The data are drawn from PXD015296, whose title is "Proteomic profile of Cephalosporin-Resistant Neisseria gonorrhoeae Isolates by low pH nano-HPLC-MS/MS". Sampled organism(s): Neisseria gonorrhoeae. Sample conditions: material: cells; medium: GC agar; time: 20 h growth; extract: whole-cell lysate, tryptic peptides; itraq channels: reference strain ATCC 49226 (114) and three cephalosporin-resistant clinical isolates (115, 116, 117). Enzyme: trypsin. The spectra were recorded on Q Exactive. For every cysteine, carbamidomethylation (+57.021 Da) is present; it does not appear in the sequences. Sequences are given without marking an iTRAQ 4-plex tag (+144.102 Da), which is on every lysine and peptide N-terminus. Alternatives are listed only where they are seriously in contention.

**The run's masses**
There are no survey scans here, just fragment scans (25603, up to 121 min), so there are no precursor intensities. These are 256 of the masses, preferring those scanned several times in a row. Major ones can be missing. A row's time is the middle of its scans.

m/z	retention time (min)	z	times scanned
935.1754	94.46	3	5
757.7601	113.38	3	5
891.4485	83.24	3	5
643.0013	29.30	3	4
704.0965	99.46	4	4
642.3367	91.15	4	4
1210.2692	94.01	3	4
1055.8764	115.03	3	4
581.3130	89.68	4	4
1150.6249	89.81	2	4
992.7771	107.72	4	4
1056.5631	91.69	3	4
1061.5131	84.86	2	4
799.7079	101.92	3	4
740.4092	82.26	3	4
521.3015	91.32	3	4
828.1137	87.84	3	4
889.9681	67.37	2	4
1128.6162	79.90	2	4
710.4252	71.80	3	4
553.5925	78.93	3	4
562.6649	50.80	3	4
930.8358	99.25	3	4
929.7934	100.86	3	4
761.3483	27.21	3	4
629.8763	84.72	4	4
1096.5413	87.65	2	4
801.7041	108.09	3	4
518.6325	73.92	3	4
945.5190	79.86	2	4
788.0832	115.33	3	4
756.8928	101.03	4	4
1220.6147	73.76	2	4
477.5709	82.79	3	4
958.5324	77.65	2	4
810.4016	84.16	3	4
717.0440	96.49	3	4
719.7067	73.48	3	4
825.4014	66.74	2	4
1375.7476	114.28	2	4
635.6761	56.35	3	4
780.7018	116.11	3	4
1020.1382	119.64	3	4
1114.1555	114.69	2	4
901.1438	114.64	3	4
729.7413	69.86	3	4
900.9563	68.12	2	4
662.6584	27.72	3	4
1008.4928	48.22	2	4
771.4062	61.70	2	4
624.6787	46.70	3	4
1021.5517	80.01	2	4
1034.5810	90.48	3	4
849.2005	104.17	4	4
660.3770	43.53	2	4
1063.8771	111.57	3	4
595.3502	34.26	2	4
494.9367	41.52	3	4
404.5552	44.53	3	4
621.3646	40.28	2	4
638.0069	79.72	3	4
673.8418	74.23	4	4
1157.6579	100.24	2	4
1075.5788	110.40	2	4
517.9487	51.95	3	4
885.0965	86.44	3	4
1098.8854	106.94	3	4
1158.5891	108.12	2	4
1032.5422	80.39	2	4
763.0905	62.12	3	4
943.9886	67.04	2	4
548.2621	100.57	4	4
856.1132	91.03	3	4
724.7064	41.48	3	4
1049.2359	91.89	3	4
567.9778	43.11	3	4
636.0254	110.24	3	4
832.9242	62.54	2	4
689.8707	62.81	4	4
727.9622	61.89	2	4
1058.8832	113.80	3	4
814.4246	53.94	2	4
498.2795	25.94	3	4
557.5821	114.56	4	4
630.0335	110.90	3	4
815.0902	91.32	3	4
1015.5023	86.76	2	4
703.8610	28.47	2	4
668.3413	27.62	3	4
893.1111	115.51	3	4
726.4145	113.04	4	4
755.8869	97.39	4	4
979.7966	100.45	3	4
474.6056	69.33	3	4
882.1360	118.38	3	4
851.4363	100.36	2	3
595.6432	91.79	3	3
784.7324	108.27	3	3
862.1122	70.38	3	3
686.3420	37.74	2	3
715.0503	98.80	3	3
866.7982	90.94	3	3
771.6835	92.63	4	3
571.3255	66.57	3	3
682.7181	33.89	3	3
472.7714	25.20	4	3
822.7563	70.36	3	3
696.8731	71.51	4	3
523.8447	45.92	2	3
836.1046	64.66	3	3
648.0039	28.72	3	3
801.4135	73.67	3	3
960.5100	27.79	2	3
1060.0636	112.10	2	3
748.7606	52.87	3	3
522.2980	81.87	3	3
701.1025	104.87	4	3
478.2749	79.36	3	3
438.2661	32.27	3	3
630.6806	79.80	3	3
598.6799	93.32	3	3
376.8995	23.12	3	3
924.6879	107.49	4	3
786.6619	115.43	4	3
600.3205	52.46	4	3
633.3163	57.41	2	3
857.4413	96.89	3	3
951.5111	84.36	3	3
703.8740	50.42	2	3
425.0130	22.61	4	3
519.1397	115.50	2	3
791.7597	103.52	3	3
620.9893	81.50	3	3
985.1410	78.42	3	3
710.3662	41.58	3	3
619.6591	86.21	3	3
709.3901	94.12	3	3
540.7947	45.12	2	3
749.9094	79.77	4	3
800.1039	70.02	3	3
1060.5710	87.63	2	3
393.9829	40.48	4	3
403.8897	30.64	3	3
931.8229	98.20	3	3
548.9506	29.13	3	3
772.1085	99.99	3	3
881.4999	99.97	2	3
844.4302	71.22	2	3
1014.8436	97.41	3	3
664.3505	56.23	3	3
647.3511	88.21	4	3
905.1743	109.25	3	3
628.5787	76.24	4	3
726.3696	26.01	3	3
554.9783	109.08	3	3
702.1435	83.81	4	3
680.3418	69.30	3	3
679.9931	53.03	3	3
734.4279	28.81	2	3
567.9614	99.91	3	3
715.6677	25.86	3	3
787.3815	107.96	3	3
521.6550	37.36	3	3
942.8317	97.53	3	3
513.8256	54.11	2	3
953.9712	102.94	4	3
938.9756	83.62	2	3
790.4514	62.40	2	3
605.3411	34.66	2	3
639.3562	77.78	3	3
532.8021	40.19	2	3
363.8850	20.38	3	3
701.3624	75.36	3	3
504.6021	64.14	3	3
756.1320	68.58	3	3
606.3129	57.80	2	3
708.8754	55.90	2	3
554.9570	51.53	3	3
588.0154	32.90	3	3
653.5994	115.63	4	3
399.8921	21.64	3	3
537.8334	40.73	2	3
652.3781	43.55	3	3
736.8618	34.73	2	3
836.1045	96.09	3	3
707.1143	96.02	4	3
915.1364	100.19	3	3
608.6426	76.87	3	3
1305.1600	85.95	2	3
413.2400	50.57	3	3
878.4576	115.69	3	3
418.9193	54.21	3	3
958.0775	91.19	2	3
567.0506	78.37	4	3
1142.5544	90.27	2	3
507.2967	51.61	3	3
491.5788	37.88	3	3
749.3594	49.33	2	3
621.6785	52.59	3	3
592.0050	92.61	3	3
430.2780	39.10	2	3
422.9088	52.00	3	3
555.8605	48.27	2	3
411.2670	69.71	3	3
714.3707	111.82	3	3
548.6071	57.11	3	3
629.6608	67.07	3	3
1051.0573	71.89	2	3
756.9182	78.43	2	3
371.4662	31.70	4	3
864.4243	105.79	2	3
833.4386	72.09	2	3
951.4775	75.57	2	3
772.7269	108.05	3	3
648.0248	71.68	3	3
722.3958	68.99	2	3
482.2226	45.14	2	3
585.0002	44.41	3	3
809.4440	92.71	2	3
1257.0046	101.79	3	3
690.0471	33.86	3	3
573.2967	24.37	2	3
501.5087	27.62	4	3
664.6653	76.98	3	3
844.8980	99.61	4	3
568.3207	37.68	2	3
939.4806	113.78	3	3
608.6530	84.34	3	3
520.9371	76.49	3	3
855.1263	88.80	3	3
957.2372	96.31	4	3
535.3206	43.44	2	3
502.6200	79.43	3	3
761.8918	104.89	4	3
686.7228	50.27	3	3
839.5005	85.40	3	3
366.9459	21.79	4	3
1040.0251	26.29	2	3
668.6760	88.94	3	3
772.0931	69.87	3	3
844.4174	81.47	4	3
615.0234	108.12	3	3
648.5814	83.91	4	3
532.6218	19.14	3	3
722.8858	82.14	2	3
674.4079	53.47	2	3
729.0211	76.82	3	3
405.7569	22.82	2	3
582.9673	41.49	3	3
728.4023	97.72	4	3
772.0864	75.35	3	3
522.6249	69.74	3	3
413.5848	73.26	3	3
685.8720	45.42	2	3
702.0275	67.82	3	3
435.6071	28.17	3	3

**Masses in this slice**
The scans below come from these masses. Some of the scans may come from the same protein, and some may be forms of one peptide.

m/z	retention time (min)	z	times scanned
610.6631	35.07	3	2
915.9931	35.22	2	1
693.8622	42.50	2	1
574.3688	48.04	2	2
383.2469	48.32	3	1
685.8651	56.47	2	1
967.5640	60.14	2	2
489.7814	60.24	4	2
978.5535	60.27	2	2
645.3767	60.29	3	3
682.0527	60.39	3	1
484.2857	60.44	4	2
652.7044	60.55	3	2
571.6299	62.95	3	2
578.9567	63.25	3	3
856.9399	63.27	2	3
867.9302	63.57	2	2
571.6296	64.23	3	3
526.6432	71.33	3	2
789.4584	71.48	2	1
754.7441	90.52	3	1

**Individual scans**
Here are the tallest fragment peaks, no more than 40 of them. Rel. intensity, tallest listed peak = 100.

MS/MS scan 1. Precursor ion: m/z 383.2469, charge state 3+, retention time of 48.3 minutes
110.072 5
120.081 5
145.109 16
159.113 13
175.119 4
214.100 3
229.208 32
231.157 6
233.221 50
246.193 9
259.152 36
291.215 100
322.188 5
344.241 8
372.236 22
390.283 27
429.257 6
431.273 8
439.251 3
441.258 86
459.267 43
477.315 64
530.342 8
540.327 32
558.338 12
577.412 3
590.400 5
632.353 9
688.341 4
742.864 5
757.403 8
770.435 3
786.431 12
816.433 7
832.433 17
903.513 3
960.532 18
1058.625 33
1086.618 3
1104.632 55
Labelled peaks: 291.215 = y1, 390.283 = y2, 477.315 = y3, 590.400 = y4, 259.152 = b1, 372.236 = b2, 459.267 = b3, 558.338 = b4, 441.258 = b3-H2O, 540.327 = b4-H2O, 231.157 = a1, 344.241 = a2, 431.273 = a3, 530.342 = a4, 145.109 = tag ion
Best candidate: NLSVISVK
Chance of being right: 99%
Source protein: Transcriptional regulator (E8M63_06735, A0A1D3E9M0)

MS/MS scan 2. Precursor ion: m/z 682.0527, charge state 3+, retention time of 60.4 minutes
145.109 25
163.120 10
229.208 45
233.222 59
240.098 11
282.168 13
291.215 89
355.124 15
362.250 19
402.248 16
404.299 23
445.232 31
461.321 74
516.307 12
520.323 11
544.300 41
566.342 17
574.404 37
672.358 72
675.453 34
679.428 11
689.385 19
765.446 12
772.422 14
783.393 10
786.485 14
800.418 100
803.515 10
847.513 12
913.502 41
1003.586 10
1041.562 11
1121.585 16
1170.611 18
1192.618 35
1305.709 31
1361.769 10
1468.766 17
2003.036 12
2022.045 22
Labelled peaks: 291.215 = y1, 404.299 = y2, 461.321 = y3, 574.404 = y4, 675.453 = y5, 803.515 = y6, 1003.586 = y8, 282.168 = b1, 445.232 = b2, 544.300 = b3, 672.358 = b4, 800.418 = b5, 913.502 = b6, 1041.562 = b7, 1170.611 = b8, 786.485 = y6-NH3, 783.393 = b5-NH3, 516.307 = a3, 772.422 = a5, 145.109 = tag ion
Best candidate: HYVQQLQEAQTLGLK
Chance of being right: 99%
Source protein: 5-methyltetrahydropteroyltriglutamate--homocysteine methyltransferase (metE, Q5F863)

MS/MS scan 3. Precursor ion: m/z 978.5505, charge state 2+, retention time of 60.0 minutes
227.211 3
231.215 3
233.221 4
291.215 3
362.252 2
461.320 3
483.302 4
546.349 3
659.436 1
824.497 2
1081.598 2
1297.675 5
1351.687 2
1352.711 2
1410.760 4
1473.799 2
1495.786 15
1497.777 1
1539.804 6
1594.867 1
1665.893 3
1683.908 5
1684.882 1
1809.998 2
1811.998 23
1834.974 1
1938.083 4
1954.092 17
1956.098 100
Labelled peaks: 291.215 = y1, 362.252 = y2, 461.320 = y3, 824.497 = y6, 1081.598 = y8, 1297.675 = y10, 1410.760 = y11, 1539.804 = y12, 546.349 = b2, 659.436 = b3, 1495.786 = b10, 1594.867 = b11, 1665.893 = b12, 1956.098 = p
Best candidate: KEISEQELLDVAK + a sodium ion in place of a proton (+21.982 Da) (site open)
Chance of being right: 90%
Source protein: 5-methyltetrahydropteroyltriglutamate--homocysteine methyltransferase (metE, Q5F863)

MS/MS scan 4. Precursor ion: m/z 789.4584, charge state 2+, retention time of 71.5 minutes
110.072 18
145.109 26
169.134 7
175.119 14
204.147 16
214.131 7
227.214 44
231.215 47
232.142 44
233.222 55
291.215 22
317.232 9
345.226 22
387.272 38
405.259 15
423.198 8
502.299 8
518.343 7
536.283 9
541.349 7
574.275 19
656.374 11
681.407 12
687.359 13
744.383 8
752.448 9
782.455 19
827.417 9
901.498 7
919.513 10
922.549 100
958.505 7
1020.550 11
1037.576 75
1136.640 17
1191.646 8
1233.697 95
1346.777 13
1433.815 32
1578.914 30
Labelled peaks: 175.119 = y1, 387.272 = y3, 502.299 = y4, 752.448 = y6, 922.549 = y8, 1037.576 = y9, 1136.640 = y10, 1233.697 = y11, 1346.777 = y12, 232.142 = b1, 345.226 = b2, 541.349 = b4, 656.374 = b5, 1191.646 = b10, 1020.550 = y9-NH3, 204.147 = a1, 317.232 = a2, 423.198 = internal-DGLH, 110.072 = imm(H), 145.109 = tag ion
Best candidate: SLPVDGLHIDLVR
Chance of being right: 99%
Source protein: 5-methyltetrahydropteroyltriglutamate--homocysteine methyltransferase (metE, Q5F863)

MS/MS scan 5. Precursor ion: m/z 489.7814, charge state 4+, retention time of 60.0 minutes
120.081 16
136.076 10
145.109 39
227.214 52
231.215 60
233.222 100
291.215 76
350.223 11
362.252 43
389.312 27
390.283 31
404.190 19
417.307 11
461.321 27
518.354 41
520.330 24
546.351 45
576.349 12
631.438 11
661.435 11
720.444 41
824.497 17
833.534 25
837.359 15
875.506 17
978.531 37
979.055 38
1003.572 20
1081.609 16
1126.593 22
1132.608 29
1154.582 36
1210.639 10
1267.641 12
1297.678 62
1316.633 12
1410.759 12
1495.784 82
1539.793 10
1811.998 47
Same neutral mass as scan 3, in a different charge state and at about the same time. A modification may sit on another residue here, which would move the fragments between the two sites. The peaks in common include scan 3's b10, y1, y2, y3, y8, y10, y11 and y12.
Labelled peaks: 291.215 = y1, 362.252 = y2, 461.321 = y3, 576.349 = y4, 1081.609 = y8, 1210.639 = y9, 1297.678 = y10, 1410.759 = y11, 1539.793 = y12, 417.307 = b1, 546.351 = b2, 875.506 = b5, 1003.572 = b6, 1154.582 = b7, 1495.784 = b10, 389.312 = a1, 518.354 = a2, 631.438 = a3, 1126.593 = a7, 145.109 = tag ion
Best candidate: KEISEQELLDVAK plus a sodium ion in place of a proton (+21.982 Da), site not determined
Chance of being right: 90%
Source protein: 5-methyltetrahydropteroyltriglutamate--homocysteine methyltransferase (metE, Q5F863)

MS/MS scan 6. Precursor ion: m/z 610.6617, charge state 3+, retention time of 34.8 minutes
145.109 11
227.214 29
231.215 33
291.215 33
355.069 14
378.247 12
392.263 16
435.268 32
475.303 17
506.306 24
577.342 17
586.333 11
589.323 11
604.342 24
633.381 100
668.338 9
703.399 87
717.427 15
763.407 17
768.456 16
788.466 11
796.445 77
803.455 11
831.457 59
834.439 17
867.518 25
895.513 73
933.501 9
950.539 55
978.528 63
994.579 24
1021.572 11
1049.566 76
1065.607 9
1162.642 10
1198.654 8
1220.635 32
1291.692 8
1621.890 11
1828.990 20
Labelled peaks: 291.215 = y1, 392.263 = y2, 668.338 = y4, 703.399 = b4, 831.457 = b5, 978.528 = b6, 1049.566 = b7, 1162.642 = b8, 1291.692 = b9, 475.303 = y3-CH4SO, 604.342 = y4-CH4SO, 717.427 = y5-CH4SO, 788.466 = y6-CH4SO, 1021.572 = a7, 145.109 = tag ion
Best candidate: GNKDQFAIEM(ox)TK
Chance of being right: 99%
Source protein: 5-methyltetrahydropteroyltriglutamate--homocysteine methyltransferase (metE, Q5F863)
Probably mixed in: KTDYVVAGEAAGSK/3 at m/z 610.01, with 378.247 = y2, 435.268 = y3, 506.306 = y4, 577.342 = y5, 633.381 = b3, 763.407 = y7, 796.445 = b4, 834.439 = y8, 895.513 = b5, 994.579 = b6

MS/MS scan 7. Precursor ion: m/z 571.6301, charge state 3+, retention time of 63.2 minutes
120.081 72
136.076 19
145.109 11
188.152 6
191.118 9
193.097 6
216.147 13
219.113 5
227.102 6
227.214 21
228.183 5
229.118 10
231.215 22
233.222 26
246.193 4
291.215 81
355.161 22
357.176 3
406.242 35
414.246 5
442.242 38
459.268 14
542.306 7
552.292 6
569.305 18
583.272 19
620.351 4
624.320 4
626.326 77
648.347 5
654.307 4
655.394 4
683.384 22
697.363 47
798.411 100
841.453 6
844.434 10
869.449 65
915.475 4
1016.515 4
Labelled peaks: 291.215 = y1, 406.242 = y2, 569.305 = y3, 626.326 = y4, 697.363 = y5, 844.434 = y6, 915.475 = y7, 216.147 = b1, 442.242 = b3, 683.384 = b5, 798.411 = b6, 869.449 = b7, 1016.515 = b8, 552.292 = b4-H2O, 188.152 = a1, 414.246 = a3, 655.394 = a5, 841.453 = a7, 191.118 = internal-AF-CO, 219.113 = internal-AF, 227.102 = internal-PE, 229.118 = internal-LD, 355.161 = internal-PEQ, 357.176 = internal-QLD, 583.272 = internal-PEQLD, 654.307 = internal-PEQLDA, 120.081 = imm(F), 136.076 = imm(Y), 145.109 = tag ion
Best candidate: APEQLDAFAGYDK
Chance of being right: 99%
Source protein: 5-methyltetrahydropteroyltriglutamate--homocysteine methyltransferase (metE, Q5F863)

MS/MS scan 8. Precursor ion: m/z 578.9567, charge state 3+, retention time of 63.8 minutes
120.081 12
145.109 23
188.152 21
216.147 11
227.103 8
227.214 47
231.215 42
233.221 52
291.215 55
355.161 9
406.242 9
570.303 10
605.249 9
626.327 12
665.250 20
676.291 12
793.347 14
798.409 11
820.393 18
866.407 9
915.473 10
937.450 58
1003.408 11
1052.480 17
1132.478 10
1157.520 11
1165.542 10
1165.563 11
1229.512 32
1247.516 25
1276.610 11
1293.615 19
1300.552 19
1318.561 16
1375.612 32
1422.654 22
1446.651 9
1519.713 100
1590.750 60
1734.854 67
Compared with scan 7, the neutral mass is about 21.98 Da heavier. Shared peaks include scan 7's b1, y1, y2, y4 and y7. Shifted by that mass: that scan's b6 to 820.393.
Labelled peaks: 291.215 = y1, 406.242 = y2, 626.327 = y4, 915.473 = y7, 1052.480 = y8, 1165.563 = y9, 1293.615 = y10, 1422.654 = y11, 1519.713 = y12, 216.147 = b1, 570.303 = b4, 820.393 = b6, 188.152 = a1, 1734.854 = p, 355.161 = internal-PEQ, 676.291 = internal-PEQLD(na)A, 120.081 = imm(F), 145.109 = tag ion
Best candidate: APEQLDAFAGYDK + a sodium ion in place of a proton (+21.982 Da) (site open)
Chance of being right: 90%
Source protein: 5-methyltetrahydropteroyltriglutamate--homocysteine methyltransferase (metE, Q5F863)

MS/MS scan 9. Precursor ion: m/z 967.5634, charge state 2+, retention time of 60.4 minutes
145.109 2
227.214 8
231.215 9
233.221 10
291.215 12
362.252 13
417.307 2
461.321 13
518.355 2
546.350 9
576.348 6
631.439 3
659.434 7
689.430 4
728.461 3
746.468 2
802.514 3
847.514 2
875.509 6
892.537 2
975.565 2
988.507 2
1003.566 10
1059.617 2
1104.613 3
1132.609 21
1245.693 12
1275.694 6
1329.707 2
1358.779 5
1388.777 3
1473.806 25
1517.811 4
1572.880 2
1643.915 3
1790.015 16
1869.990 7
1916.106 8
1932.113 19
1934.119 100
Against scan 3, the neutral mass is about 21.97 Da lighter. The peaks in common include that scan's b2, b3, y1, y2 and y3. Shifted by that mass: scan 3's b10 to 1473.806, b11 to 1572.880, b12 to 1643.915, y6 to 802.514, y8 to 1059.617.
Labelled peaks: 291.215 = y1, 362.252 = y2, 461.321 = y3, 576.348 = y4, 689.430 = y5, 802.514 = y6, 1059.617 = y8, 1275.694 = y10, 1388.777 = y11, 1517.811 = y12, 417.307 = b1, 546.350 = b2, 659.434 = b3, 746.468 = b4, 875.509 = b5, 1003.566 = b6, 1132.609 = b7, 1245.693 = b8, 1358.779 = b9, 1473.806 = b10, 1572.880 = b11, 1643.915 = b12, 728.461 = b4-H2O, 518.355 = a2, 631.439 = a3, 847.514 = a5, 1104.613 = a7, 1934.119 = p, 145.109 = tag ion
Best candidate: KEISEQELLDVAK
Chance of being right: 99%
Source protein: 5-methyltetrahydropteroyltriglutamate--homocysteine methyltransferase (metE, Q5F863)

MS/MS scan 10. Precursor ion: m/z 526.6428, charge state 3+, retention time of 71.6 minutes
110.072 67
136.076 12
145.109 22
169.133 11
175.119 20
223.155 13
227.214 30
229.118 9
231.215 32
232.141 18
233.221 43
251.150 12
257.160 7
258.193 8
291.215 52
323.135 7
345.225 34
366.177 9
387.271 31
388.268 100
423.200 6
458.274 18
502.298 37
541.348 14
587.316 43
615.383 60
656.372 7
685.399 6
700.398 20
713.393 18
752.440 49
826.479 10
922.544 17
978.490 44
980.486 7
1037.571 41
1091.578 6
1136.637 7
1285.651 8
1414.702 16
Same neutral mass as scan 4, in a different charge state and at about the same time. Shared peaks include that scan's b5, y1, y3, y4, y6, y8, y9 and y10.
Labelled peaks: 175.119 = y1, 387.271 = y3, 502.298 = y4, 615.383 = y5, 752.440 = y6, 922.544 = y8, 1037.571 = y9, 1136.637 = y10, 232.141 = b1, 345.225 = b2, 541.348 = b4, 656.372 = b5, 713.393 = b6, 826.479 = b7, 257.160 = y2-NH3, 587.316 = b10-H2O^2+, 685.399 = a6, 223.155 = internal-LH-CO, 229.118 = internal-ID, 251.150 = internal-LH, 366.177 = internal-HID, 423.200 = internal-DGLH, 110.072 = imm(H), 145.109 = tag ion
Best candidate: SLPVDGLHIDLVR
Chance of being right: 99%
Source protein: 5-methyltetrahydropteroyltriglutamate--homocysteine methyltransferase (metE, Q5F863)
Probably mixed in: IAEELYDLHGEAIDPK/4 at m/z 526.03, with 291.215 = y1, 388.268 = y2, 458.274 = b3, 700.398 = b5, 978.490 = b7, 1091.578 = b8, 1285.651 = b10, 1414.702 = b11

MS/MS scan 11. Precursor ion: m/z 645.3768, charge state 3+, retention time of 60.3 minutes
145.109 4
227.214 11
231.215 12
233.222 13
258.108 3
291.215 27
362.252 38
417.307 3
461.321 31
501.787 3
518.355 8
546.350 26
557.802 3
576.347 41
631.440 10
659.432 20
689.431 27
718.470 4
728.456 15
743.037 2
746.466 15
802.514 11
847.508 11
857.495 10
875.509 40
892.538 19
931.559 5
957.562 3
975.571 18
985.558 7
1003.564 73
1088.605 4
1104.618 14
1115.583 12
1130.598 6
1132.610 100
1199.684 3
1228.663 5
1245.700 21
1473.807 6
The same neutral mass as scan 9, at another charge and at about the same time. Recurring here: scan 9's b8, b10, y1, y2, y3, y4, y5 and y6.
Labelled peaks: 291.215 = y1, 362.252 = y2, 461.321 = y3, 576.347 = y4, 689.431 = y5, 802.514 = y6, 931.559 = y7, 417.307 = b1, 546.350 = b2, 659.432 = b3, 746.466 = b4, 875.509 = b5, 1003.564 = b6, 1132.610 = b7, 1245.700 = b8, 1473.807 = b10, 728.456 = b4-H2O, 857.495 = b5-H2O, 985.558 = b6-H2O, 1115.583 = b7-NH3, 557.802 = b7-H2O^2+, 1228.663 = b8-NH3, 518.355 = a2, 631.440 = a3, 718.470 = a4, 847.508 = a5, 975.571 = a6, 1104.618 = a7, 258.108 = internal-EQ, 145.109 = tag ion
Best candidate: KEISEQELLDVAK
Chance of being right: 99%
Source protein: 5-methyltetrahydropteroyltriglutamate--homocysteine methyltransferase (metE, Q5F863)

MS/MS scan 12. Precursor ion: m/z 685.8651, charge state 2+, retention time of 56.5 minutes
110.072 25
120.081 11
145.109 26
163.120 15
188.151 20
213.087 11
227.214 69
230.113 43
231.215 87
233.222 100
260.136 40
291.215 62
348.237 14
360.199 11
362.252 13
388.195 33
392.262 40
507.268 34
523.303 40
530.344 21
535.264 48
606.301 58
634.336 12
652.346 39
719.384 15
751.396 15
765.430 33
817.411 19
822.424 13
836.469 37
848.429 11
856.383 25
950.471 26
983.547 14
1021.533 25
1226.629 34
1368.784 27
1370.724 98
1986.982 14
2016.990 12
Labelled peaks: 291.215 = y1, 392.262 = y2, 523.303 = y3, 652.346 = y4, 765.430 = y5, 836.469 = y6, 260.136 = b1, 388.195 = b2, 535.264 = b3, 606.301 = b4, 719.384 = b5, 848.429 = b6, 634.336 = y4-H2O, 360.199 = a2, 507.268 = a3, 1370.724 = p, 120.081 = imm(F), 145.109 = tag ion
Best candidate: DQFAIEMTK
Chance of being right: 99%
Source protein: 5-methyltetrahydropteroyltriglutamate--homocysteine methyltransferase (metE, Q5F863)

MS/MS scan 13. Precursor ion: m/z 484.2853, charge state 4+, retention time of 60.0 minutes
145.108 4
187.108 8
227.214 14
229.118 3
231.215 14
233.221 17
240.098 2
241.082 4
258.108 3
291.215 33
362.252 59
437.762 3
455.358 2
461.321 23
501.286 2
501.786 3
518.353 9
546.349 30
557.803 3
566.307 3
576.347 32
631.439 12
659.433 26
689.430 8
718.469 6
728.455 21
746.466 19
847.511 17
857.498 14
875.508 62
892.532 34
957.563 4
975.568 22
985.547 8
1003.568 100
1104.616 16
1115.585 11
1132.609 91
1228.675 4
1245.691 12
The same neutral mass as scan 9, at another charge and at about the same time. Shared peaks include scan 9's b6, b7, b8, y1, y2, y3, y4 and y5.
Labelled peaks: 291.215 = y1, 362.252 = y2, 461.321 = y3, 576.347 = y4, 689.430 = y5, 546.349 = b2, 659.433 = b3, 746.466 = b4, 875.508 = b5, 1003.568 = b6, 1132.609 = b7, 1245.691 = b8, 728.455 = b4-H2O, 857.498 = b5-H2O, 985.547 = b6-H2O, 1115.585 = b7-NH3, 557.803 = b7-H2O^2+, 1228.675 = b8-NH3, 518.353 = a2, 631.439 = a3, 718.469 = a4, 847.511 = a5, 975.568 = a6, 1104.616 = a7, 229.118 = internal-LD, 240.098 = internal-EQ-H2O, 258.108 = internal-EQ, 145.108 = tag ion
Best candidate: KEISEQELLDVAK
Chance of being right: 99%
Source protein: 5-methyltetrahydropteroyltriglutamate--homocysteine methyltransferase (metE, Q5F863)

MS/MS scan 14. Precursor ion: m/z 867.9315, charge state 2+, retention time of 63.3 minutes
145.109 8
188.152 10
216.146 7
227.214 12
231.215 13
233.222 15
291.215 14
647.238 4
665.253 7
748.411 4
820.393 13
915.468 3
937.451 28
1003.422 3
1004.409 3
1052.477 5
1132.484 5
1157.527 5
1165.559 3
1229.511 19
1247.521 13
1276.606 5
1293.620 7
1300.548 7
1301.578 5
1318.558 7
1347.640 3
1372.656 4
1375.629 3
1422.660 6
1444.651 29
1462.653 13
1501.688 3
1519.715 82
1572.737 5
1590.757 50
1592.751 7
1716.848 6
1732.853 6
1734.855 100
Same neutral mass as scan 8, in a different charge state and at about the same time. Recurring here: that scan's b6, y1, y7, y8, y9, y10, y11 and y12.
Labelled peaks: 291.215 = y1, 915.468 = y7, 1052.477 = y8, 1165.559 = y9, 1293.620 = y10, 1422.660 = y11, 1519.715 = y12, 216.146 = b1, 820.393 = b6, 1444.651 = b12, 188.152 = a1, 1734.855 = p, 145.109 = tag ion
Best candidate: APEQLDAFAGYDK with a sodium ion in place of a proton (+21.982 Da); the site is not settled
Chance of being right: 90%
Source protein: 5-methyltetrahydropteroyltriglutamate--homocysteine methyltransferase (metE, Q5F863)

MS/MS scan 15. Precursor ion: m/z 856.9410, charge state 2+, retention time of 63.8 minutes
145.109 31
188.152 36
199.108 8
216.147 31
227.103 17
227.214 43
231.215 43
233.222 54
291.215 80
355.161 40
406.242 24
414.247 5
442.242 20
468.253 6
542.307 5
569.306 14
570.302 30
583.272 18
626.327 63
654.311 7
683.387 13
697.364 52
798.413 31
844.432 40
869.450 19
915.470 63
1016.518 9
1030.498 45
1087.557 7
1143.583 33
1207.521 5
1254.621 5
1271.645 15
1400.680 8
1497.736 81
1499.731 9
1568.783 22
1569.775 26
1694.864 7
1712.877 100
Same neutral mass as scan 7, in a different charge state. The peaks in common include that scan's b8, y1, y2, y3, y4, y5, y6 and y7.
Labelled peaks: 291.215 = y1, 406.242 = y2, 569.306 = y3, 626.327 = y4, 697.364 = y5, 844.432 = y6, 915.470 = y7, 1030.498 = y8, 1143.583 = y9, 1271.645 = y10, 1400.680 = y11, 1497.736 = y12, 216.147 = b1, 442.242 = b3, 570.302 = b4, 683.387 = b5, 798.413 = b6, 869.450 = b7, 1016.518 = b8, 1087.557 = b9, 1254.621 = y10-NH3, 188.152 = a1, 414.247 = a3, 542.307 = a4, 1712.877 = p, 199.108 = internal-PE-CO, 227.103 = internal-PE, 355.161 = internal-PEQ, 583.272 = internal-PEQLD, 654.311 = internal-PEQLDA, 145.109 = tag ion
Best candidate: APEQLDAFAGYDK
Chance of being right: 99%
Source protein: 5-methyltetrahydropteroyltriglutamate--homocysteine methyltransferase (metE, Q5F863)

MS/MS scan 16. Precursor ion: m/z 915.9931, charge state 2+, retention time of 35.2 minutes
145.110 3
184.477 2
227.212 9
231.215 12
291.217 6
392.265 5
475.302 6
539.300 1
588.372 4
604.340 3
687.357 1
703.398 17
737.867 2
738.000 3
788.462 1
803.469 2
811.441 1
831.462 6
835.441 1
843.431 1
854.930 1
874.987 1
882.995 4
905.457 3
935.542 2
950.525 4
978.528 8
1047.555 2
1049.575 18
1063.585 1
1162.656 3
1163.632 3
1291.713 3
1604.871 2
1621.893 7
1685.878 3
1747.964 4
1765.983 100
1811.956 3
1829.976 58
Labelled peaks: 291.217 = y1, 392.265 = y2, 539.300 = y3, 588.372 = b3, 703.398 = b4, 831.462 = b5, 978.528 = b6, 1049.575 = b7, 1162.656 = b8, 1291.713 = b9, 475.302 = y3-CH4SO, 835.441 = y6-NH3, 935.542 = y7-CH4SO, 803.469 = a5, 145.110 = tag ion
Best candidate: GNKDQFAIEM(ox)TK as its M+1 isotope
Chance of being right: 99%
Source protein: 5-methyltetrahydropteroyltriglutamate--homocysteine methyltransferase (metE, Q5F863)

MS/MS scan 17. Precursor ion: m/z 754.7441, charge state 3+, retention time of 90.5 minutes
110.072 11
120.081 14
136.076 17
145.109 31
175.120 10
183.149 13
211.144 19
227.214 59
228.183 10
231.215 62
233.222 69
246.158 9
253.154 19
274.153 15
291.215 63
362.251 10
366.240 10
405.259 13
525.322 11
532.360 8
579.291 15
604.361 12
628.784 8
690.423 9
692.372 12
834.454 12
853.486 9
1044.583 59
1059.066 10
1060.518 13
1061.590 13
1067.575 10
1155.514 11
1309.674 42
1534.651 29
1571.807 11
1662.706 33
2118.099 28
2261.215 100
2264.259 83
Labelled peaks: 291.215 = y1, 405.259 = y2, 690.423 = y5, 853.486 = y6, 1067.575 = y8, 274.153 = b1, 1309.674 = b8, 1571.807 = b10, 246.158 = a1, 2261.215 = p, 136.076 = imm(Y), 145.109 = tag ion
Best candidate: EWVEAYKDVYATLNK as its M+1 isotope
Chance of being right: 99%
Source protein: 5-methyltetrahydropteroyltriglutamate--homocysteine methyltransferase (metE, Q5F863)

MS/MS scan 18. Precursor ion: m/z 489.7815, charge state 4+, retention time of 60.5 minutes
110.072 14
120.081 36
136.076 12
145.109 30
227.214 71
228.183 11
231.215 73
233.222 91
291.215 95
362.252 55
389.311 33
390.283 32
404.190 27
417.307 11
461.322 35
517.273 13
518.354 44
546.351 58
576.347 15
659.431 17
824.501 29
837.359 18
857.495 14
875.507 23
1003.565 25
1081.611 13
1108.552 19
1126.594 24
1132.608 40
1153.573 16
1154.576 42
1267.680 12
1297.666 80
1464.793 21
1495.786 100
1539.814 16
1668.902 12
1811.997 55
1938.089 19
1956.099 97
Same precursor as scan 5. Recurring here: scan 5's b10, y1, y2, y3, y4, y8, y10 and y12.
Labelled peaks: 291.215 = y1, 362.252 = y2, 461.322 = y3, 576.347 = y4, 1081.611 = y8, 1297.666 = y10, 1539.814 = y12, 417.307 = b1, 546.351 = b2, 659.431 = b3, 875.507 = b5, 1003.565 = b6, 1154.576 = b7, 1267.680 = b8, 1495.786 = b10, 857.495 = b5-H2O, 389.311 = a1, 518.354 = a2, 1126.594 = a7, 1956.099 = p, 145.109 = tag ion
Best candidate: KEISEQELLDVAK, carrying a sodium ion in place of a proton (+21.982 Da) at an undetermined site
Chance of being right: 90%
Source protein: 5-methyltetrahydropteroyltriglutamate--homocysteine methyltransferase (metE, Q5F863)

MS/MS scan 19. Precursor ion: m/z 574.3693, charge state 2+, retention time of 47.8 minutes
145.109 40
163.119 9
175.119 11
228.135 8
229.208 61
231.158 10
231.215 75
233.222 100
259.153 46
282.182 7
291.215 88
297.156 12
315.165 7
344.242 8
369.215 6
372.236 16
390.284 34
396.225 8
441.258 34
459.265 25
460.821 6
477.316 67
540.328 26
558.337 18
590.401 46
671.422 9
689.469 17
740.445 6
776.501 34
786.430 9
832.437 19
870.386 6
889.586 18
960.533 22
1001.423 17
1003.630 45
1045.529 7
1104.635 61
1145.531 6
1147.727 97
Same neutral mass as scan 1, at another charge. Recurring here: scan 1's b1, b2, b3, b4, y1, y2, y3 and y4.
Labelled peaks: 291.215 = y1, 390.284 = y2, 477.316 = y3, 590.401 = y4, 689.469 = y5, 776.501 = y6, 889.586 = y7, 259.153 = b1, 372.236 = b2, 459.265 = b3, 558.337 = b4, 671.422 = b5, 441.258 = b3-H2O, 540.328 = b4-H2O, 740.445 = b6-H2O, 231.158 = a1, 344.242 = a2, 1147.727 = p, 145.109 = tag ion
Best candidate: NLSVISVK
Chance of being right: 99%
Source protein: Transcriptional regulator (E8M63_06735, A0A1D3E9M0)

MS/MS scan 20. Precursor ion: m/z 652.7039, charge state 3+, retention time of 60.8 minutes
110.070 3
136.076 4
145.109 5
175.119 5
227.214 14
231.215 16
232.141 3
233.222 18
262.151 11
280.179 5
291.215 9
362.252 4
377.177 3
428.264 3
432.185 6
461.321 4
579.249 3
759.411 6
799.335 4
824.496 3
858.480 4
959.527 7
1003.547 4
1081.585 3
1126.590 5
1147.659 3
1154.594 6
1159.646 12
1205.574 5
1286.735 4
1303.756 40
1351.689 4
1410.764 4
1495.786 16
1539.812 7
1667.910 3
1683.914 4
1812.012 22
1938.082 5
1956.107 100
Same neutral mass as scan 3, in a different charge state. A modification may sit on another residue here, which would move the fragments between the two sites. Shared peaks include that scan's b10, y1, y2, y3, y8, y11 and y12.
Labelled peaks: 291.215 = y1, 362.252 = y2, 461.321 = y3, 1081.585 = y8, 1410.764 = y11, 1539.812 = y12, 1154.594 = b7, 1495.786 = b10, 858.480 = b5-NH3, 1126.590 = a7, 1956.107 = p, 145.109 = tag ion
Best candidate: KEISEQELLDVAK and a sodium ion in place of a proton (+21.982 Da), position not fixed by the fragments
Chance of being right: 90%
Source protein: 5-methyltetrahydropteroyltriglutamate--homocysteine methyltransferase (metE, Q5F863)

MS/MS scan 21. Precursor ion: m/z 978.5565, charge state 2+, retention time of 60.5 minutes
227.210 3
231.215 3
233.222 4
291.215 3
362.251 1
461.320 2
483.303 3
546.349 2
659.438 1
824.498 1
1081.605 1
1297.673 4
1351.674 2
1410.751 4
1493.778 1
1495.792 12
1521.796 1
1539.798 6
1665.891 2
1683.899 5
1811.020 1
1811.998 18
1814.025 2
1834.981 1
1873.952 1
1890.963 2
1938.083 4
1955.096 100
Same neutral mass as scan 18, at another charge and at about the same time. A modification may sit on another residue here, which would move the fragments between the two sites. The peaks in common include that scan's b3, b10, y1, y2, y3, y8, y10 and y12.
Labelled peaks: 291.215 = y1, 362.251 = y2, 461.320 = y3, 824.498 = y6, 1081.605 = y8, 1297.673 = y10, 1410.751 = y11, 1539.798 = y12, 546.349 = b2, 659.438 = b3, 1495.792 = b10, 1665.891 = b12, 1521.796 = y12-H2O
Best candidate: KEISEQELLDVAK, carrying a sodium ion in place of a proton (+21.982 Da) at an undetermined site
Chance of being right: 90%
Source protein: 5-methyltetrahydropteroyltriglutamate--homocysteine methyltransferase (metE, Q5F863)

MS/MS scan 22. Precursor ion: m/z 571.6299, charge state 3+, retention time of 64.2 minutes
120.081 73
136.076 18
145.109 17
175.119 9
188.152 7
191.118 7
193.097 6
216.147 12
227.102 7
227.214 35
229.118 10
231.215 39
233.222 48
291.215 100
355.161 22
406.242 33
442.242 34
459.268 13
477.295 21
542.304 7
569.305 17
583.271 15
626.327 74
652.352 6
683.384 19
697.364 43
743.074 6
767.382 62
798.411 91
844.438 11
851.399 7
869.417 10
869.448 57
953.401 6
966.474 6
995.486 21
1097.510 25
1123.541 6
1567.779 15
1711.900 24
The same neutral mass as scan 15, in a different charge state and at about the same time. Shared peaks include scan 15's b6, b7, y1, y2, y3, y4, y5 and y6.
Labelled peaks: 291.215 = y1, 406.242 = y2, 569.305 = y3, 626.327 = y4, 697.364 = y5, 844.438 = y6, 216.147 = b1, 442.242 = b3, 683.384 = b5, 798.411 = b6, 869.448 = b7, 188.152 = a1, 227.102 = internal-PE, 229.118 = internal-LD, 355.161 = internal-PEQ, 583.271 = internal-PEQLD, 120.081 = imm(F), 136.076 = imm(Y), 145.109 = tag ion
Best candidate: APEQLDAFAGYDK
Chance of being right: 99%
Source protein: 5-methyltetrahydropteroyltriglutamate--homocysteine methyltransferase (metE, Q5F863)

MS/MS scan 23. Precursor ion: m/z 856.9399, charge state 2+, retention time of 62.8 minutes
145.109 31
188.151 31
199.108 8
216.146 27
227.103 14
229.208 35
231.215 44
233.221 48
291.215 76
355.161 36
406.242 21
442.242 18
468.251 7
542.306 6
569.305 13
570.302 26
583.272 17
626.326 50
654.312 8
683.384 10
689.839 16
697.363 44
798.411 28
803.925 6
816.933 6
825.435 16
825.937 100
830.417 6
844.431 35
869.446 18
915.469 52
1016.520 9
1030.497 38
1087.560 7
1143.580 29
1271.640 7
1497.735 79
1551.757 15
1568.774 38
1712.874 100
The same precursor as scan 15. Recurring here: scan 15's y4, y5, y6, y7, y8, y9, y10 and y12.
Labelled peaks: 291.215 = y1, 406.242 = y2, 569.305 = y3, 626.326 = y4, 697.363 = y5, 844.431 = y6, 915.469 = y7, 1030.497 = y8, 1143.580 = y9, 1271.640 = y10, 1497.735 = y12, 216.146 = b1, 442.242 = b3, 570.302 = b4, 683.384 = b5, 798.411 = b6, 869.446 = b7, 1016.520 = b8, 1087.560 = b9, 188.151 = a1, 542.306 = a4, 1712.874 = p, 199.108 = internal-PE-CO, 227.103 = internal-PE, 355.161 = internal-PEQ, 583.272 = internal-PEQLD, 654.312 = internal-PEQLDA, 145.109 = tag ion
Best candidate: APEQLDAFAGYDK
Chance of being right: 99%
Source protein: 5-methyltetrahydropteroyltriglutamate--homocysteine methyltransferase (metE, Q5F863)

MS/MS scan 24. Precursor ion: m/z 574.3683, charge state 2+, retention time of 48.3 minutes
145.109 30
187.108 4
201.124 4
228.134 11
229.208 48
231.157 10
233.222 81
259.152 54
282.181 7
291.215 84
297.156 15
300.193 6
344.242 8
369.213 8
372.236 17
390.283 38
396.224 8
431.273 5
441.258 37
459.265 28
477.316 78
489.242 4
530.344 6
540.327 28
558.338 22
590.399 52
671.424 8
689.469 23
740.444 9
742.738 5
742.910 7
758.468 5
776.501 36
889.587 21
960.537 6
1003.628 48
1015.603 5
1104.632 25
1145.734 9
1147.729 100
The same precursor as scan 19. Recurring here: scan 19's b5, y1, y2, y3, y4, y5, y6 and y7.
Labelled peaks: 291.215 = y1, 390.283 = y2, 477.316 = y3, 590.399 = y4, 689.469 = y5, 776.501 = y6, 889.587 = y7, 259.152 = b1, 372.236 = b2, 459.265 = b3, 558.338 = b4, 671.424 = b5, 441.258 = b3-H2O, 540.327 = b4-H2O, 740.444 = b6-H2O, 231.157 = a1, 344.242 = a2, 431.273 = a3, 530.344 = a4, 1147.729 = p, 187.108 = internal-SV, 201.124 = internal-LS, 282.181 = internal-LSV-H2O, 300.193 = internal-LSV, 145.109 = tag ion
Best candidate: NLSVISVK
Chance of being right: 99%
Source protein: Transcriptional regulator (E8M63_06735, A0A1D3E9M0)

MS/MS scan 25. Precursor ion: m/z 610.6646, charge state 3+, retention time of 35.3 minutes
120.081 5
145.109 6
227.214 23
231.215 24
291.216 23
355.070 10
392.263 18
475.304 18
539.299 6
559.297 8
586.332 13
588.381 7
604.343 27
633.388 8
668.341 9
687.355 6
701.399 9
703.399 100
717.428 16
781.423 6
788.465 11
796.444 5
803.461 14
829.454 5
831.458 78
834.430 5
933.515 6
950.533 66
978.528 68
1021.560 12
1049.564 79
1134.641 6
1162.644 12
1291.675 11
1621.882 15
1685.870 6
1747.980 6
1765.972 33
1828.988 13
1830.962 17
The same precursor as scan 6. Shared peaks include that scan's b4, b5, b6, b7, b8, y1, y2 and y4.
Labelled peaks: 291.216 = y1, 392.263 = y2, 539.299 = y3, 668.341 = y4, 781.423 = y5, 703.399 = b4, 831.458 = b5, 978.528 = b6, 1049.564 = b7, 1162.644 = b8, 475.304 = y3-CH4SO, 604.343 = y4-CH4SO, 717.428 = y5-CH4SO, 788.465 = y6-CH4SO, 803.461 = a5, 950.533 = a6, 120.081 = imm(F), 145.109 = tag ion
Best candidate: GNKDQFAIEM(ox)TK
Chance of being right: 99%
Source protein: 5-methyltetrahydropteroyltriglutamate--homocysteine methyltransferase (metE, Q5F863)

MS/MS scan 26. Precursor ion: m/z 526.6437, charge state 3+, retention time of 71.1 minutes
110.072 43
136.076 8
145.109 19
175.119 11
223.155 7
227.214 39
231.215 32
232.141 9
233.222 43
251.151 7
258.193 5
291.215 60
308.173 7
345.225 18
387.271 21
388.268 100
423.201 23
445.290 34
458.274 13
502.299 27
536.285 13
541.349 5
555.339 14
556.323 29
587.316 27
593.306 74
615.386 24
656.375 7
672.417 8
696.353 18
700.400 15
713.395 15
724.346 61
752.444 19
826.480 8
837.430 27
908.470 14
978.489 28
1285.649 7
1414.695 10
The same precursor as scan 10. Recurring here: that scan's b5, b6, b7, y1, y3, y4, y5 and y6.
Labelled peaks: 175.119 = y1, 387.271 = y3, 502.299 = y4, 615.386 = y5, 752.444 = y6, 232.141 = b1, 345.225 = b2, 541.349 = b4, 656.375 = b5, 713.395 = b6, 826.480 = b7, 308.173 = internal-GLH, 110.072 = imm(H), 145.109 = tag ion
Best candidate: SLPVDGLHIDLVR
Chance of being right: 99%
Source protein: 5-methyltetrahydropteroyltriglutamate--homocysteine methyltransferase (metE, Q5F863)
Probably mixed in: YDLGMLAVQGPK/3 at m/z 527.30, with 291.215 = y1, 388.268 = y2, 423.201 = b2, 445.290 = y3, 536.285 = b3, 593.306 = b4, 672.417 = y5, 724.346 = b5, 837.430 = b6, 908.470 = b7

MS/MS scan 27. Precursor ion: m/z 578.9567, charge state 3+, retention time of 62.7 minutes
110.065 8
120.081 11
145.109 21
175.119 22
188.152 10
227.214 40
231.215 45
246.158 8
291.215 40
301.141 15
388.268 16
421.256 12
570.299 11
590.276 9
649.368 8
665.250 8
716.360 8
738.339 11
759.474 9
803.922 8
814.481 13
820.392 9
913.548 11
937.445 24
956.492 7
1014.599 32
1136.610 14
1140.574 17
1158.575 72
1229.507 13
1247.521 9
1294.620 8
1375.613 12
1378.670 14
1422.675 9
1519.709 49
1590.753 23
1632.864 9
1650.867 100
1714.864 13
Labelled peaks: 291.215 = y1, 1422.675 = y11, 1519.709 = y12, 570.299 = b4, 820.392 = b6, 188.152 = a1, 120.081 = imm(F), 145.109 = tag ion
Best candidate: APEQLDAFAGYDK and a sodium ion in place of a proton (+21.982 Da), position not fixed by the fragments
Chance of being right: 40%
Competing matches: anything else, 60%
Source protein: 5-methyltetrahydropteroyltriglutamate--homocysteine methyltransferase (metE, Q5F863), if the peptide is right

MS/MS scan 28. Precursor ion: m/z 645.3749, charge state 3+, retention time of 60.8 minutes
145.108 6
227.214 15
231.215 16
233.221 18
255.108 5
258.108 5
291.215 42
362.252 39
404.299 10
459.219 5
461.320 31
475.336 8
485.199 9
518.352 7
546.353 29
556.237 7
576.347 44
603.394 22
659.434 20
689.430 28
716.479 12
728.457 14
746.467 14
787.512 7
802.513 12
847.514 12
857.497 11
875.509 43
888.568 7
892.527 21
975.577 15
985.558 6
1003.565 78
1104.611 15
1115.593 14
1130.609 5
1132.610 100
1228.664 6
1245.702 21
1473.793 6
The same precursor as scan 11. Shared peaks include that scan's b8, b10, y1, y2, y3, y4, y5 and y6.
Labelled peaks: 291.215 = y1, 362.252 = y2, 461.320 = y3, 576.347 = y4, 689.430 = y5, 802.513 = y6, 546.353 = b2, 659.434 = b3, 746.467 = b4, 875.509 = b5, 1003.565 = b6, 1132.610 = b7, 1245.702 = b8, 1473.793 = b10, 728.457 = b4-H2O, 857.497 = b5-H2O, 985.558 = b6-H2O, 1115.593 = b7-NH3, 1228.664 = b8-NH3, 518.352 = a2, 847.514 = a5, 975.577 = a6, 1104.611 = a7, 258.108 = internal-EQ, 145.108 = tag ion
Best candidate: KEISEQELLDVAK
Chance of being right: 99%
Source protein: 5-methyltetrahydropteroyltriglutamate--homocysteine methyltransferase (metE, Q5F863)

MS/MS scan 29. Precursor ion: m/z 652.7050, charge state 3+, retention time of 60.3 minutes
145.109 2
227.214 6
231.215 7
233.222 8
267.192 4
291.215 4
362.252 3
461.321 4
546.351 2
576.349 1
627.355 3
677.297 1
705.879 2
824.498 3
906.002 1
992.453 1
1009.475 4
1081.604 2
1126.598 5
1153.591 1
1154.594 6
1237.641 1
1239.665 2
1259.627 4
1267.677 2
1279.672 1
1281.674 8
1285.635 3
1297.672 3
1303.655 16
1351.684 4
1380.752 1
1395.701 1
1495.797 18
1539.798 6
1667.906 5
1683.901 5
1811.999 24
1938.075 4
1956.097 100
The same precursor as scan 20. Shared peaks include that scan's b7, b10, y1, y2, y3, y8 and y12.
Labelled peaks: 291.215 = y1, 362.252 = y2, 461.321 = y3, 576.349 = y4, 1081.604 = y8, 1297.672 = y10, 705.879 = y11^2+, 1539.798 = y12, 546.351 = b2, 1154.594 = b7, 1267.677 = b8, 1380.752 = b9, 1495.797 = b10, 1279.672 = y10-H2O, 1126.598 = a7, 1956.097 = p, 145.109 = tag ion
Best candidate: KEISEQELLDVAK + a sodium ion in place of a proton (+21.982 Da) (site open)
Chance of being right: 90%
Source protein: 5-methyltetrahydropteroyltriglutamate--homocysteine methyltransferase (metE, Q5F863)

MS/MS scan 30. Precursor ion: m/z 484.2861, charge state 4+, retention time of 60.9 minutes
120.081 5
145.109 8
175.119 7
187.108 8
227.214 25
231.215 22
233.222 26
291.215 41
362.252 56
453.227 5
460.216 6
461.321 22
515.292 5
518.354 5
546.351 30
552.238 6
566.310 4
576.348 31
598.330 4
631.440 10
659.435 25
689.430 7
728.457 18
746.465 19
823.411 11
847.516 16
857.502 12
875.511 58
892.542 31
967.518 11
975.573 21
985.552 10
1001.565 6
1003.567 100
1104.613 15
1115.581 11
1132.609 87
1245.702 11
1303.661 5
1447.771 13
Same neutral mass as scan 9, at another charge. The peaks in common include that scan's b6, b7, b8, y1, y2, y3, y4 and y5.
Labelled peaks: 291.215 = y1, 362.252 = y2, 461.321 = y3, 576.348 = y4, 689.430 = y5, 546.351 = b2, 659.435 = b3, 746.465 = b4, 875.511 = b5, 1003.567 = b6, 1132.609 = b7, 1245.702 = b8, 728.457 = b4-H2O, 857.502 = b5-H2O, 985.552 = b6-H2O, 1115.581 = b7-NH3, 518.354 = a2, 631.440 = a3, 847.516 = a5, 975.573 = a6, 1104.613 = a7, 145.109 = tag ion
Best candidate: KEISEQELLDVAK
Chance of being right: 99%
Source protein: 5-methyltetrahydropteroyltriglutamate--homocysteine methyltransferase (metE, Q5F863)

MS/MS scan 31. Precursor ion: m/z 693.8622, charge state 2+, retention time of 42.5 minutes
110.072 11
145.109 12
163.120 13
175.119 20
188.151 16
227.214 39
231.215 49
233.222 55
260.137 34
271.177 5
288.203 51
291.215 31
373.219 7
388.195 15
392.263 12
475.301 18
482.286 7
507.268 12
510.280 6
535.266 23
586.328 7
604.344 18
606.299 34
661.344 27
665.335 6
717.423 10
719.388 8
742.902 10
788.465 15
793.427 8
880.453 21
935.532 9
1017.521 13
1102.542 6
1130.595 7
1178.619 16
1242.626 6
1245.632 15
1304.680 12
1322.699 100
Compared with scan 12, this peptide measures about 15.99 Da heavier. The peaks in common include scan 12's b1, b2, b3, b4, b5, y1 and y2.
Labelled peaks: 291.215 = y1, 392.263 = y2, 260.137 = b1, 388.195 = b2, 535.266 = b3, 606.299 = b4, 719.388 = b5, 475.301 = y3-CH4SO, 604.344 = y4-CH4SO, 717.423 = y5-CH4SO, 788.465 = y6-CH4SO, 935.532 = y7-CH4SO, 507.268 = a3, 145.109 = tag ion
Best candidate: DQFAIEM(ox)TK
Chance of being right: 99%
Source protein: 5-methyltetrahydropteroyltriglutamate--homocysteine methyltransferase (metE, Q5F863)

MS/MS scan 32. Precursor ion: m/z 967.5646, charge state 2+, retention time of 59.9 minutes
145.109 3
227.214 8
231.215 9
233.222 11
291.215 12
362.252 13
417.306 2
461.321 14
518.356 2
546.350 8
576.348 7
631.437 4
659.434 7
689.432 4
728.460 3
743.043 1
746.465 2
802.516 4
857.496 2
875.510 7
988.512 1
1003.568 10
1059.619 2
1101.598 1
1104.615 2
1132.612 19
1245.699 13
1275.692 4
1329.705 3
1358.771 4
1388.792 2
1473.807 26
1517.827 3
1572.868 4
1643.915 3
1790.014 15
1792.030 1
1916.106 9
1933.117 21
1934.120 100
The same neutral mass as scan 30, at another charge. Shared peaks include that scan's b6, b7, b8, y1, y2, y3, y4 and y5.
Labelled peaks: 291.215 = y1, 362.252 = y2, 461.321 = y3, 576.348 = y4, 689.432 = y5, 802.516 = y6, 1059.619 = y8, 1275.692 = y10, 1517.827 = y12, 417.306 = b1, 546.350 = b2, 659.434 = b3, 746.465 = b4, 875.510 = b5, 1003.568 = b6, 1132.612 = b7, 1245.699 = b8, 1358.771 = b9, 1473.807 = b10, 1572.868 = b11, 1643.915 = b12, 728.460 = b4-H2O, 857.496 = b5-H2O, 518.356 = a2, 631.437 = a3, 1104.615 = a7, 1934.120 = p, 145.109 = tag ion
Best candidate: KEISEQELLDVAK
Chance of being right: 99%
Source protein: 5-methyltetrahydropteroyltriglutamate--homocysteine methyltransferase (metE, Q5F863)

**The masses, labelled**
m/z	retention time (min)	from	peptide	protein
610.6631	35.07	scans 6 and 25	GNKDQFAIEM(ox)TK	metE
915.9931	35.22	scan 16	GNKDQFAIEM(ox)TK as its M+1 isotope	metE
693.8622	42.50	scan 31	DQFAIEM(ox)TK	metE
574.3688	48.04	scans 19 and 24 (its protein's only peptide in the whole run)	NLSVISVK	Transcriptional regulator (A0A1D3E9M0) (rests on one peptide)
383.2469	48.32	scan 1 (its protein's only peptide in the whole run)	NLSVISVK	Transcriptional regulator (A0A1D3E9M0) (rests on one peptide)
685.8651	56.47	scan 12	DQFAIEMTK	metE
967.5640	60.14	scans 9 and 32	KEISEQELLDVAK	metE
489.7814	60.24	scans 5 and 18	KEISEQELLDVAK, carrying a sodium ion in place of a proton (+21.982 Da) at an undetermined site	metE
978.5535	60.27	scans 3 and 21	KEISEQELLDVAK, carrying a sodium ion in place of a proton (+21.982 Da) at an undetermined site	metE
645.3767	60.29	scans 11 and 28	KEISEQELLDVAK	metE
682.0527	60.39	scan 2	HYVQQLQEAQTLGLK	metE
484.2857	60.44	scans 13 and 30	KEISEQELLDVAK	metE
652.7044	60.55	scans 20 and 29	KEISEQELLDVAK and a sodium ion in place of a proton (+21.982 Da), position not fixed by the fragments	metE
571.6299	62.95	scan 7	APEQLDAFAGYDK	metE
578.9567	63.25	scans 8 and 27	APEQLDAFAGYDK with a sodium ion in place of a proton (+21.982 Da) (unlocalised)	metE
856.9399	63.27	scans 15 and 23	APEQLDAFAGYDK	metE
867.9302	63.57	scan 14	APEQLDAFAGYDK with a sodium ion in place of a proton (+21.982 Da); the site is not settled	metE
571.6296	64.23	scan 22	APEQLDAFAGYDK	metE
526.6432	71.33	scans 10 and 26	SLPVDGLHIDLVR	metE
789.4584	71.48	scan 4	SLPVDGLHIDLVR	metE
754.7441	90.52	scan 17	EWVEAYKDVYATLNK as its M+1 isotope	metE

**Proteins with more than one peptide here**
- Scans 2, 3, 4, 5, 6, 7, 8, 9, 10, 11, 12, 13, 14, 15, 16, 17, 18, 20, 21, 22, 23, 25, 26, 28, 29, 30, 31 and 32: 7 peptides of 5-methyltetrahydropteroyltriglutamate--homocysteine methyltransferase (metE, Q5F863). These scans cover residues 28-40, 101-112, 137-151, 216-230 and 253-278 of its 758 residues. Scan 27 may belong here too.